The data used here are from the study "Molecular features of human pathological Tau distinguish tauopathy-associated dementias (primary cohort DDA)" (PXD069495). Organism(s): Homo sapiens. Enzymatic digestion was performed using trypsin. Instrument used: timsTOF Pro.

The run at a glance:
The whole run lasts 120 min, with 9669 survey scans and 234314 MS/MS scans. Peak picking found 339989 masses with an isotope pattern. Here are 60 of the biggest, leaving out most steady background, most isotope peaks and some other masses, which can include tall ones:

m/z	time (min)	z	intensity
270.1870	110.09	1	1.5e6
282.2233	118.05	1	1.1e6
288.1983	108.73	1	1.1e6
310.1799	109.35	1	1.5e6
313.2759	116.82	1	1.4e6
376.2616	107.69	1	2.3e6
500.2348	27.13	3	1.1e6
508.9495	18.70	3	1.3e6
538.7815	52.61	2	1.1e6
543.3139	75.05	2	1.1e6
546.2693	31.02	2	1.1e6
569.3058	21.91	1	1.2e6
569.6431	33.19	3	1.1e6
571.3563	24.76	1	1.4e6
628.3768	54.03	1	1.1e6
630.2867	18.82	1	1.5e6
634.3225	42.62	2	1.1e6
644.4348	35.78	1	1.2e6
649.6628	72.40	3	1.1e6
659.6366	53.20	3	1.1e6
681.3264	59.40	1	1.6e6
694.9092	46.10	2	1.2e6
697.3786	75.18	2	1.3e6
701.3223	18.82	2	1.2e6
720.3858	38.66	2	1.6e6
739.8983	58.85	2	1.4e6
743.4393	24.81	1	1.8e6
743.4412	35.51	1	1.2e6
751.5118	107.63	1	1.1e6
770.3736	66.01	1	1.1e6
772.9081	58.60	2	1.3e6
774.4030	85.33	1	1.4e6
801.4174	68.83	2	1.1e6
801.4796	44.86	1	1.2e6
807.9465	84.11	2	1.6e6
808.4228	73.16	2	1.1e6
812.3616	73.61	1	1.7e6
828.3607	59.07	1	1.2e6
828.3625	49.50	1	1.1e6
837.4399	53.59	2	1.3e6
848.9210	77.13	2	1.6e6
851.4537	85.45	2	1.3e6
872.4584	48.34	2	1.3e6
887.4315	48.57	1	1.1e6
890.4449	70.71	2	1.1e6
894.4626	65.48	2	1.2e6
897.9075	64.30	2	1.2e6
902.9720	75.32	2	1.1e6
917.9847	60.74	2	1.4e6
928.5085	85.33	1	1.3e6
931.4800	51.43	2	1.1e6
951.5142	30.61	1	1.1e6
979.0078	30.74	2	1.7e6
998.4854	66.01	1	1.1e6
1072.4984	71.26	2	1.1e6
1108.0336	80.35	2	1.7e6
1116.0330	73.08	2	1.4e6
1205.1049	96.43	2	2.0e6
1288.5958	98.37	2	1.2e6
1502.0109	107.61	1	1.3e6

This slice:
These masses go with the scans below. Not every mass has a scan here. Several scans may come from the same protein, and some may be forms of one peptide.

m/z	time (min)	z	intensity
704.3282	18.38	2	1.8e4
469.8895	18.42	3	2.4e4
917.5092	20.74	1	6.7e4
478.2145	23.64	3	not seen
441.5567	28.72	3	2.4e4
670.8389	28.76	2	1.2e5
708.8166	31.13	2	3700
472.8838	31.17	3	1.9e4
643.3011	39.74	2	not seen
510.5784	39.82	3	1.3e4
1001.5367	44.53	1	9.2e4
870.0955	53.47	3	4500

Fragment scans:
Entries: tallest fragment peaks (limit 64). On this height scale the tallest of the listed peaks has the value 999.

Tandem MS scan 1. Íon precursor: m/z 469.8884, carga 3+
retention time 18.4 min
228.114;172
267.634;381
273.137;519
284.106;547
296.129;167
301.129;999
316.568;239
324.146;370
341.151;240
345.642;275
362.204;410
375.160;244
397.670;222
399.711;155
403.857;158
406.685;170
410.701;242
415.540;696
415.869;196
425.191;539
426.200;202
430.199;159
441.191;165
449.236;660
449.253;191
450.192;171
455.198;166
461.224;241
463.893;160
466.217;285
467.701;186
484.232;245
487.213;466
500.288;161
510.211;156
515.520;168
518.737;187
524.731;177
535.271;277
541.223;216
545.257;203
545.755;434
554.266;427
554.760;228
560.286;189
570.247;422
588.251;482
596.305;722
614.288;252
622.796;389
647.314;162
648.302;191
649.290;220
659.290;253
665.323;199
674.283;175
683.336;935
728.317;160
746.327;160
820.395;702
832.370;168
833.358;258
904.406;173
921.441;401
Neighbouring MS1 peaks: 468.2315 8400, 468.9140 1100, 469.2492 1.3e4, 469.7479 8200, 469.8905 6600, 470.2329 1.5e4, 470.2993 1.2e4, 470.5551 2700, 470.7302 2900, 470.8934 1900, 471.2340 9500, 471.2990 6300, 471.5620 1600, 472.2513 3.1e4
First choice: YHWTHSFSSQK, 99%
Peak identities: {"y3+": 362.204, "y4+": 449.236, "y5+": 596.305, "y6+": 683.336, "y7+": 820.395, "y7++": 410.701, "y8+": 921.441, "y8++": 461.224, "y9++": 554.266, "y10++": 622.796, "b2+": 301.129, "b3+": 487.213, "b4+": 588.251, "y6-H2O+": 665.323, "y8-NH3+": 904.406, "y9-H2O++": 545.257, "y9-NH3++": 545.755, "y10-NH3++": 614.288, "b4-H2O+": 570.247, "b6-H2O++": 397.670, "a2+": 273.137, "int(HW)": 324.146, "int(HWT)": 425.191}

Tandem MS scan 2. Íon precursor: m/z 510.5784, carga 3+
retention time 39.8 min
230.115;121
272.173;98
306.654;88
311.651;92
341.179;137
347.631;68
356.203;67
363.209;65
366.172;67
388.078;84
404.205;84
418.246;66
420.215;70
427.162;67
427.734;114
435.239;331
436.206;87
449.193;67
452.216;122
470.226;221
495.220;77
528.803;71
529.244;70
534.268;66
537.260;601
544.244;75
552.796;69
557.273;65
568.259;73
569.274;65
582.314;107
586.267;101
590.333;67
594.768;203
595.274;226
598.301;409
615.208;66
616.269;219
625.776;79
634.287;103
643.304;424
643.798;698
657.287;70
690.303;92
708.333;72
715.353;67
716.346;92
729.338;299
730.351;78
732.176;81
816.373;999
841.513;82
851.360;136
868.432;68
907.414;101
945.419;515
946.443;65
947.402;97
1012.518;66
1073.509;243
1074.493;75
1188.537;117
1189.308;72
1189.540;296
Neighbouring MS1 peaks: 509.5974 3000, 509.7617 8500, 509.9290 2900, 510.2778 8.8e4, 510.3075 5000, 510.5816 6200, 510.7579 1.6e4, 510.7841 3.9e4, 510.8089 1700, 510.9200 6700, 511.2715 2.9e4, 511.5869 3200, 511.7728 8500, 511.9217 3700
First choice: LMPDKESMYYPR, 99%
Peak identities: {"y2+": 272.173, "y3+": 435.239, "y4+": 598.301, "y5+": 729.338, "y6+": 816.373, "y7+": 945.419, "y8+": 1073.509, "y8++": 537.260, "y9+": 1188.537, "y9++": 594.768, "y10++": 643.304, "y9-NH3++": 586.267, "y10-H2O++": 634.287, "int(PDKE)": 470.226, "y9++ isotope": 595.274}

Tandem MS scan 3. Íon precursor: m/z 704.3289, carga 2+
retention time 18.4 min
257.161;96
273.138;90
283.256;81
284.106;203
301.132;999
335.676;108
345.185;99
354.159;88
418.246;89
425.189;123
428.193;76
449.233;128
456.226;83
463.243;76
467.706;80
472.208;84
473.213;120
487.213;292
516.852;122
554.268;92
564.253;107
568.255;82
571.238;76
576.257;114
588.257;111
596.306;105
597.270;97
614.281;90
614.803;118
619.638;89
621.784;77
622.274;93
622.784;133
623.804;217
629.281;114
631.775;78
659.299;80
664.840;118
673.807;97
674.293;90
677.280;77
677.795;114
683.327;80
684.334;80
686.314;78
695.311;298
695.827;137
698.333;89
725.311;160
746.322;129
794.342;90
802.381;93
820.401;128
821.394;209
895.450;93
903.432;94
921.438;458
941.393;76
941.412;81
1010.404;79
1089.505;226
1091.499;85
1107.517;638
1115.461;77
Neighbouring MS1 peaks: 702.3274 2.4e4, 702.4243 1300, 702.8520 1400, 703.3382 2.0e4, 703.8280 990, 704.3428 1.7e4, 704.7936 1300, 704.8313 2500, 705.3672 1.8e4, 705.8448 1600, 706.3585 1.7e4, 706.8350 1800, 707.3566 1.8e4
Same neutral mass as scan 1, in a different charge state and at about the same time. Shared peaks include scan 1's b4+, y4+, y5+, y6+, y7+, y8+, y9++ and y10++.
First choice: YHWTHSFSSQK, 99%
Peak identities: {"y4+": 449.233, "y5+": 596.306, "y6+": 683.327, "y7+": 820.401, "y8+": 921.438, "y9+": 1107.517, "y9++": 554.268, "y10++": 622.784, "b2+": 301.132, "b3+": 487.213, "b4+": 588.257, "b5+": 725.311, "y2-H2O+": 257.161, "y7-H2O+": 802.381, "y8-H2O+": 903.432, "y9-H2O+": 1089.505, "y10-NH3++": 614.281, "b5-H2O++": 354.159, "b6-H2O+": 794.342, "b7-H2O+": 941.412, "b9-H2O+": 1115.461, "b10-H2O++": 622.274, "a2+": 273.138, "p-H2O++": 695.311, "int(HWT)": 425.189, "int(THSF)": 473.213}

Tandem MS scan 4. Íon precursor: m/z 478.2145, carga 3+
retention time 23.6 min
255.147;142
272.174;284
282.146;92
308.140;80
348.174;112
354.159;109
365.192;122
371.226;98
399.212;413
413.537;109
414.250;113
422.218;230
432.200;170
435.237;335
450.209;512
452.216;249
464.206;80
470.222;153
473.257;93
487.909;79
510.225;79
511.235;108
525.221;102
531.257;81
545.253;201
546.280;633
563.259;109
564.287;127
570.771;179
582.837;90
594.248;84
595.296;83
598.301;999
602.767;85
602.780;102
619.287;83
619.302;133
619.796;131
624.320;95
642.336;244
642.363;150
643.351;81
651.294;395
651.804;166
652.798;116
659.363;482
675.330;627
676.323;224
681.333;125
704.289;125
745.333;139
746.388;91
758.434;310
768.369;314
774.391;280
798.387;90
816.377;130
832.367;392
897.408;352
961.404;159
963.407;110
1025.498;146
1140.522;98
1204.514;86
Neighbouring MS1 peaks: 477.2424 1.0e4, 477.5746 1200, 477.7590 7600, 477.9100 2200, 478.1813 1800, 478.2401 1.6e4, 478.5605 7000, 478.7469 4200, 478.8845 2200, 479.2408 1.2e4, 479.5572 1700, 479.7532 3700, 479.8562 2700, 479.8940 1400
Against scan 2, this peptide measures about 97.09 Da lighter. The peaks in common include that scan's y2+, y3+ and y4+.
First choice: MPDKESM[Oxidation]YYPR, 99%
Peak identities: {"y2+": 272.174, "y3+": 435.237, "y4+": 598.301, "y5+": 745.333, "y6+": 832.367, "y7+": 961.404, "y8++": 545.253, "y9+": 1204.514, "y9++": 602.767, "y10++": 651.294, "y2-NH3+": 255.147, "y5-CH4SO+": 681.333, "y6-CH4SO+": 768.369, "y7-CH4SO+": 897.408, "y8-CH4SO+": 1025.498, "y9-CH4SO++": 570.771, "y9-NH3++": 594.248, "int(PDKE)": 470.222, "int(PDKESM[Oxidation])": 704.289}

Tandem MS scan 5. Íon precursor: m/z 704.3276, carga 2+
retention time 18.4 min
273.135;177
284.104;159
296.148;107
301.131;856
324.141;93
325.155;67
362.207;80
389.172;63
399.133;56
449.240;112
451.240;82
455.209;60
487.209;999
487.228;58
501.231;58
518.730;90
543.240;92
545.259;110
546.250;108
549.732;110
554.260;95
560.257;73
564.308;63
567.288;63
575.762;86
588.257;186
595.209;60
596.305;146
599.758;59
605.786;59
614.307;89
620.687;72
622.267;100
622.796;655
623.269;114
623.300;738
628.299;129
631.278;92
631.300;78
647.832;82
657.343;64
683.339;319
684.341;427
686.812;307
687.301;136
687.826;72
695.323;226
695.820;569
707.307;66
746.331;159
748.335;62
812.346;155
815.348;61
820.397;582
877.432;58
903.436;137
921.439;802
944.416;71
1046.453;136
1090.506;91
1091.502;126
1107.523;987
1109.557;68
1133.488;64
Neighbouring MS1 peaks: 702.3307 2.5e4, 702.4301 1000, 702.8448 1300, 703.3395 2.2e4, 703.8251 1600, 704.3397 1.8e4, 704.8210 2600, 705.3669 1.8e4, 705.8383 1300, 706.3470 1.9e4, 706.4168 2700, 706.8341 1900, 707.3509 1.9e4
Same precursor as scan 3 and at about the same time. Shared peaks include scan 3's y4+, y5+, y6+, y7+, y8+, y9+, y9++ and y10++.
First choice: YHWTHSFSSQK, 99%
Peak identities: {"y3+": 362.207, "y4+": 449.240, "y5+": 596.305, "y6+": 683.339, "y7+": 820.397, "y8+": 921.439, "y9+": 1107.523, "y9++": 554.260, "y10++": 622.796, "b2+": 301.131, "b3+": 487.209, "b4+": 588.257, "b6+": 812.346, "b8+": 1046.453, "b9+": 1133.488, "b10++": 631.278, "y8-H2O+": 903.436, "y9-NH3+": 1090.506, "y9-H2O++": 545.259, "b5-H2O+": 707.307, "b10-H2O++": 622.267, "a2+": 273.135, "p-H2O++": 695.323, "p-NH3++": 695.820, "y10++ isotope": 623.300}

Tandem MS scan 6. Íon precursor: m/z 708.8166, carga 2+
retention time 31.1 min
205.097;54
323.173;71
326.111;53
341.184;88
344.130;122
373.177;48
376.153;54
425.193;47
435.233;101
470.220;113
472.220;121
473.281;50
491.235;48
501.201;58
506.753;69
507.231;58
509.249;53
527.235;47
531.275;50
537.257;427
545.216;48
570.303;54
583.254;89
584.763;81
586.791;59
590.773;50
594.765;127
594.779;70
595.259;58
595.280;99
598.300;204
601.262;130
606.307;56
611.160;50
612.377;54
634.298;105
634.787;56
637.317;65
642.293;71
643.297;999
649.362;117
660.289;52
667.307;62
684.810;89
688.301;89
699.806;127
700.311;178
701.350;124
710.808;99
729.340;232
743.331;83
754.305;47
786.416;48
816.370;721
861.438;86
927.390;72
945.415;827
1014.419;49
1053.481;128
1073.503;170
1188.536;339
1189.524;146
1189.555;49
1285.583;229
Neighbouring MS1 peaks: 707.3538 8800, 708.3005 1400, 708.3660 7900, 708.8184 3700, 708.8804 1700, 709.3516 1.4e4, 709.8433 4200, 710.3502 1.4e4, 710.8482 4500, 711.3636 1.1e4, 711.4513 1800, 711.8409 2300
Compared with scan 4, this peptide measures about 16.00 Da lighter. The peaks in common include scan 4's y3+ and y4+. Moved by the same mass, divided by the ion's charge: that scan's y5+ to 729.340, y6+ to 816.370, y7+ to 945.415, y8++ to 537.257, y9+ to 1188.536.
First choice: MPDKESMYYPR, 99%
Peak identities: {"y3+": 435.233, "y4+": 598.300, "y5+": 729.340, "y6+": 816.370, "y7+": 945.415, "y8+": 1073.503, "y8++": 537.257, "y9+": 1188.536, "y9++": 594.765, "y10+": 1285.583, "y10++": 643.297, "b3+": 344.130, "b4+": 472.220, "b5+": 601.262, "b6+": 688.301, "y7-H2O+": 927.390, "y10-H2O++": 634.298, "y10-NH3++": 634.787, "b3-H2O+": 326.111, "b5-H2O+": 583.254, "p-H2O++": 699.806, "p-NH3++": 700.311, "int(PDK)": 341.184, "int(PDKE)": 470.220}

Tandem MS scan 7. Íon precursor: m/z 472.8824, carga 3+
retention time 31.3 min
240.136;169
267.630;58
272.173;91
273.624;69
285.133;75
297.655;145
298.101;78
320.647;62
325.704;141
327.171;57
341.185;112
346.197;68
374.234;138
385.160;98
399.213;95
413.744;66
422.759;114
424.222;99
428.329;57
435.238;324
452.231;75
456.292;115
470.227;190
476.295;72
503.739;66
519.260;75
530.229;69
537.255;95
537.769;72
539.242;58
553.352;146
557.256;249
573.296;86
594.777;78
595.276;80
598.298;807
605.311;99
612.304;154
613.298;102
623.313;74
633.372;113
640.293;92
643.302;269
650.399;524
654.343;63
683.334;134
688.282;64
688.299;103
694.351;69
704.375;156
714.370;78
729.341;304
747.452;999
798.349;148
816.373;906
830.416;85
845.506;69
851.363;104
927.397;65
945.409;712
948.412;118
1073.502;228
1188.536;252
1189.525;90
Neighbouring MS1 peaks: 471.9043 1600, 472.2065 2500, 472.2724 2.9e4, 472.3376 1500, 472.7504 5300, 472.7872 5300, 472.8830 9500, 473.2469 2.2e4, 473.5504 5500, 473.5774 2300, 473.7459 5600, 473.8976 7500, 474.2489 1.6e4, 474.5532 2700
Same neutral mass as scan 6, at another charge and at about the same time. Recurring here: scan 6's y5+, y6+, y7+, y8+, y8++, y9+, y9++ and y10++.
First choice: MPDKESMYYPR, 99%
Peak identities: {"y2+": 272.173, "y3+": 435.238, "y4+": 598.298, "y5+": 729.341, "y6+": 816.373, "y7+": 945.409, "y8+": 1073.502, "y8++": 537.255, "y9+": 1188.536, "y9++": 594.777, "y10++": 643.302, "b6+": 688.299, "y6-H2O+": 798.349, "y7-H2O+": 927.397, "int(PDK)": 341.185, "int(PDKE)": 470.227, "int(PDKES)": 557.256, "y9++ isotope": 595.276}

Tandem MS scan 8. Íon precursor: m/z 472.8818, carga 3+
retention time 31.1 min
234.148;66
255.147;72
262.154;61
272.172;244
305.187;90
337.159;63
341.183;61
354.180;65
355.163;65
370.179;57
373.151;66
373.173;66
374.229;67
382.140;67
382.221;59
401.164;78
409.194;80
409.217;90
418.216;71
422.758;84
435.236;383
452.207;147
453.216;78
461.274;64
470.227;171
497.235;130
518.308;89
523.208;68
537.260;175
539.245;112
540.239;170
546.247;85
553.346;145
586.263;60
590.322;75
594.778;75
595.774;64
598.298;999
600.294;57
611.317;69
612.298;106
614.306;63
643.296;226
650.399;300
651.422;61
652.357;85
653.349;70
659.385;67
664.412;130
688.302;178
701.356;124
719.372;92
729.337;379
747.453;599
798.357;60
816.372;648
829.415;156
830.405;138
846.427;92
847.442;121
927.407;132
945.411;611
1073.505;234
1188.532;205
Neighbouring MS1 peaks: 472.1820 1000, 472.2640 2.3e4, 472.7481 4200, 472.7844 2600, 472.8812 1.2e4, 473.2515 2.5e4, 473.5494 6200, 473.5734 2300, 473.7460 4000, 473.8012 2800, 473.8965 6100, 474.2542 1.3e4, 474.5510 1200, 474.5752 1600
The same precursor as scan 7 and at about the same time. Recurring here: scan 7's y5+, y6+, y7+, y8+, y8++, y9+, y9++ and y10++.
First choice: MPDKESMYYPR, 99%
Peak identities: {"y2+": 272.172, "y3+": 435.236, "y4+": 598.298, "y5+": 729.337, "y6+": 816.372, "y7+": 945.411, "y8+": 1073.505, "y8++": 537.260, "y9+": 1188.532, "y9++": 594.778, "y10++": 643.296, "b6+": 688.302, "y2-NH3+": 255.147, "y3-NH3+": 418.216, "y6-H2O+": 798.357, "y7-H2O+": 927.407, "y9-NH3++": 586.263, "b7-H2O++": 401.164, "int(PDK)": 341.183, "int(DKE-H2O)": 355.163, "int(DKE)": 373.173, "int(SMY)": 382.140, "int(PDKE)": 470.227}

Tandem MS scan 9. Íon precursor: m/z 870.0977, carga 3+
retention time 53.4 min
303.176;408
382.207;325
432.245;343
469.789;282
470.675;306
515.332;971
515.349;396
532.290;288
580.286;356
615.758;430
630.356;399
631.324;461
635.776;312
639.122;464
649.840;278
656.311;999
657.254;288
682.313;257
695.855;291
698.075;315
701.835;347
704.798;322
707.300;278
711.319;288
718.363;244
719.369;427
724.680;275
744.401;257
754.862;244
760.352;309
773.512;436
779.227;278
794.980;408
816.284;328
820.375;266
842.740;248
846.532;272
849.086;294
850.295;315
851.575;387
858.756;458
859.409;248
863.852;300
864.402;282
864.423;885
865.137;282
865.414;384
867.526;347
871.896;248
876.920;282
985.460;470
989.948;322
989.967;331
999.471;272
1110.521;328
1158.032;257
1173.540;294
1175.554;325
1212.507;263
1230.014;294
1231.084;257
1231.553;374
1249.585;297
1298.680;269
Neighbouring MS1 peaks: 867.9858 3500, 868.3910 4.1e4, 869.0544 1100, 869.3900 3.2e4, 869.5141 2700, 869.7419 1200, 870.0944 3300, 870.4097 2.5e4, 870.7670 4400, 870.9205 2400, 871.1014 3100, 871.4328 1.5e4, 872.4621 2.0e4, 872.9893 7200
First choice: LREIELLC[Propionamide]QEHGQENDDLVQR, 90%
Peak identities: {"y2+": 303.176, "y4+": 515.332, "y5+": 630.356, "y10+": 1173.540, "b7+": 867.526, "b10+": 1298.680, "b10++": 649.840, "b11++": 718.363, "b16++": 989.967, "y12-H2O++": 711.319, "b3-NH3+": 382.207, "p-NH3+++": 864.423}

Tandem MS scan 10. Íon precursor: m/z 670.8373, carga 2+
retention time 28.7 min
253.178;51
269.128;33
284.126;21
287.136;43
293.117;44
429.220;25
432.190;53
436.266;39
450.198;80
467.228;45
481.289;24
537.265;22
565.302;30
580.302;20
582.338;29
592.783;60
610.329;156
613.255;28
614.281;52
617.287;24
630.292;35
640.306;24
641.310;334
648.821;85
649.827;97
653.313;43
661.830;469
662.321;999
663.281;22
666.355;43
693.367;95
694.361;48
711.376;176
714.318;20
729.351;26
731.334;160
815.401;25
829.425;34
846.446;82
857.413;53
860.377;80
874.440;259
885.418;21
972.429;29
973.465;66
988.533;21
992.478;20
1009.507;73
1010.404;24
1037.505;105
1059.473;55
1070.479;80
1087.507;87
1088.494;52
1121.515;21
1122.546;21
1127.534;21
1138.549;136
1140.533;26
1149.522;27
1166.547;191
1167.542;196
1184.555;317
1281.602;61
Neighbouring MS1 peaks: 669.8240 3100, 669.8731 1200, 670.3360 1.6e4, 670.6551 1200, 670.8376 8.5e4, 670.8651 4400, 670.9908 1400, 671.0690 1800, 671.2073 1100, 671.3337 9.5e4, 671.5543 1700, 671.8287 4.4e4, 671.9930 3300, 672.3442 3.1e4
First choice: RPNLETYYER, 99%
Peak identities: {"y3+": 467.228, "y4+": 630.292, "y5+": 731.334, "y6+": 860.377, "y7+": 973.465, "y8+": 1087.507, "y9+": 1184.555, "y9++": 592.783, "b4+": 481.289, "b5+": 610.329, "b6+": 711.376, "b7+": 874.440, "b8+": 1037.505, "b9+": 1166.547, "y2-NH3+": 287.136, "y3-NH3+": 450.198, "y4-NH3+": 613.255, "y5-NH3+": 714.318, "y8-NH3+": 1070.479, "y9-NH3+": 1167.542, "b6-H2O+": 693.367, "b7-NH3+": 857.413, "b9-NH3+": 1149.522, "a5+": 582.338, "a7+": 846.446, "a8+": 1009.507, "a9+": 1138.549, "p-H2O++": 661.830, "p-NH3++": 662.321}
Another precursor seems to contribute: DPASDQMQHWK, 2+, precursor 671.80. Ions: b3+ 284.126, y5+ 729.351, y7+ 972.429, b9+ 1010.404, y8+ 1059.473

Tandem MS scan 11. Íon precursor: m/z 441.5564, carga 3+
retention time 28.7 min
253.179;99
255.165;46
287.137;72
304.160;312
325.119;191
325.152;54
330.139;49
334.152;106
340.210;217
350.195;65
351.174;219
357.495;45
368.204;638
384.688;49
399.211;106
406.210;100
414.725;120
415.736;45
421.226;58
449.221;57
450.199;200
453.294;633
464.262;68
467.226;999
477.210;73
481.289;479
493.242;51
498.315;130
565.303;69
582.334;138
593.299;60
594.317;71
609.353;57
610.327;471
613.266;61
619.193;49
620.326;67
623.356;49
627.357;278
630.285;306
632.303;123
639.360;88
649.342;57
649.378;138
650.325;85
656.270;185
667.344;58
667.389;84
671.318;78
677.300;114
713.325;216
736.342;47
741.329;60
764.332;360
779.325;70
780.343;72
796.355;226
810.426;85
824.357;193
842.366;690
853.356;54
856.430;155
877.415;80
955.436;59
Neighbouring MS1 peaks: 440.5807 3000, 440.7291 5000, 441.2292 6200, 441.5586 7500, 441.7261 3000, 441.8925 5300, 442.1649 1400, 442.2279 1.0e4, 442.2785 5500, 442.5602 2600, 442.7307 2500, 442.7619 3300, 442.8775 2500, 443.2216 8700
Relative to scan 10, the neutral mass is about 18.01 Da lighter. The peaks in common include that scan's b4+, b5+, y3+ and y4+. Shifted by that mass: scan 10's b7+ to 856.430, y5+ to 713.325, y6+ to 842.366, y7+ to 955.436.
First choice: RPNLET[Dehydrated]YYER, 90%
Peak identities: {"y2+": 304.160, "y3+": 467.226, "y4+": 630.285, "y5+": 713.325, "y6+": 842.366, "y7+": 955.436, "b3+": 368.204, "b4+": 481.289, "b5+": 610.327, "b7+": 856.430, "y2-NH3+": 287.137, "y3-H2O+": 449.221, "y3-NH3+": 450.199, "y4-NH3+": 613.266, "y6-H2O+": 824.357, "b3-H2O+": 350.195, "b3-NH3+": 351.174, "b4-NH3+": 464.262, "b5-NH3+": 593.299, "a3+": 340.210, "a4+": 453.294, "a5+": 582.334}

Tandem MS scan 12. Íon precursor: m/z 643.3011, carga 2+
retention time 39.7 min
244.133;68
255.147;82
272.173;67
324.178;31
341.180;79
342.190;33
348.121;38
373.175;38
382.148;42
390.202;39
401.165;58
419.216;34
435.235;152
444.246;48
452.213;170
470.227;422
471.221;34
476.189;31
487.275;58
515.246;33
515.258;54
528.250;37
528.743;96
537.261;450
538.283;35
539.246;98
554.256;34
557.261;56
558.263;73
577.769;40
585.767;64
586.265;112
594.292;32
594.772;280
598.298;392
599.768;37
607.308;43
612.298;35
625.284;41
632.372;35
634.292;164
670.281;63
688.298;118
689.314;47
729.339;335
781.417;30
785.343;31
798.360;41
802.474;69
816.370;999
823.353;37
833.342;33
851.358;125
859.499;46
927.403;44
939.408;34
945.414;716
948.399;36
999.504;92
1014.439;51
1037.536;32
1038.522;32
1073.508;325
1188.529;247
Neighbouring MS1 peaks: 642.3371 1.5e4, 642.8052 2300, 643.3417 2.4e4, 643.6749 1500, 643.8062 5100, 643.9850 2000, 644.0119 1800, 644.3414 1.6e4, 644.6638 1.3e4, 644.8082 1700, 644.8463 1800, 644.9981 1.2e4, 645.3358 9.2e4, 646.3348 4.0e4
Compared with scan 6, this peptide measures about 131.03 Da lighter. Shared peaks include that scan's y4+, y5+, y6+, y7+, y8+, y8++, y9+ and y9++. Shifted by that mass: scan 6's b4+ to 341.180 (b3+ here), b5+ to 470.227 (b4+ here), b6+ to 557.261 (b5+ here).
First choice: PDKESMYYPR, 99%
Peak identities: {"y2+": 272.173, "y3+": 435.235, "y4+": 598.298, "y5+": 729.339, "y6+": 816.370, "y7+": 945.414, "y8+": 1073.508, "y8++": 537.261, "y9+": 1188.529, "y9++": 594.772, "b3+": 341.180, "b4+": 470.227, "b5+": 557.261, "b6+": 688.298, "b7+": 851.358, "y2-NH3+": 255.147, "y6-H2O+": 798.360, "y7-H2O+": 927.403, "y8-H2O++": 528.250, "y8-NH3++": 528.743, "y9-H2O++": 585.767, "y9-NH3++": 586.265, "b4-H2O+": 452.213, "b5-H2O+": 539.246, "b6-H2O+": 670.281, "b7-H2O+": 833.342, "p-H2O++": 634.292, "int(ESM)": 348.121, "int(DKE)": 373.175}

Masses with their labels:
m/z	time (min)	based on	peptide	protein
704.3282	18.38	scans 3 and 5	YHWTHSFSSQK	GDAP1
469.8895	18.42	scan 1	YHWTHSFSSQK	GDAP1
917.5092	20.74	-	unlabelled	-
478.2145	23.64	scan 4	MPDKESM[Oxidation]YYPR	GDAP1
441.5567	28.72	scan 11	RPNLET[Dehydrated]YYER	GDAP1
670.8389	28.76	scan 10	RPNLETYYER	GDAP1
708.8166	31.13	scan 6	MPDKESMYYPR	GDAP1
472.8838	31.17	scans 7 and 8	MPDKESMYYPR	GDAP1
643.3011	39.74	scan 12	PDKESMYYPR	GDAP1
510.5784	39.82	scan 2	LMPDKESMYYPR	GDAP1
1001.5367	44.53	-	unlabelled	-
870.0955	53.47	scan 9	LREIELLC[Propionamide]QEHGQENDDLVQR	MAPRE2

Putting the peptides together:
- Scans 1, 2, 3, 4, 5, 6, 7, 8, 10, 11 and 12: 5 peptides of Ganglioside-induced differentiation-associated protein 1 (GDAP1, Q8TB36). These scans cover residues 29-39, 109-120 and 273-282 of its 358 residues.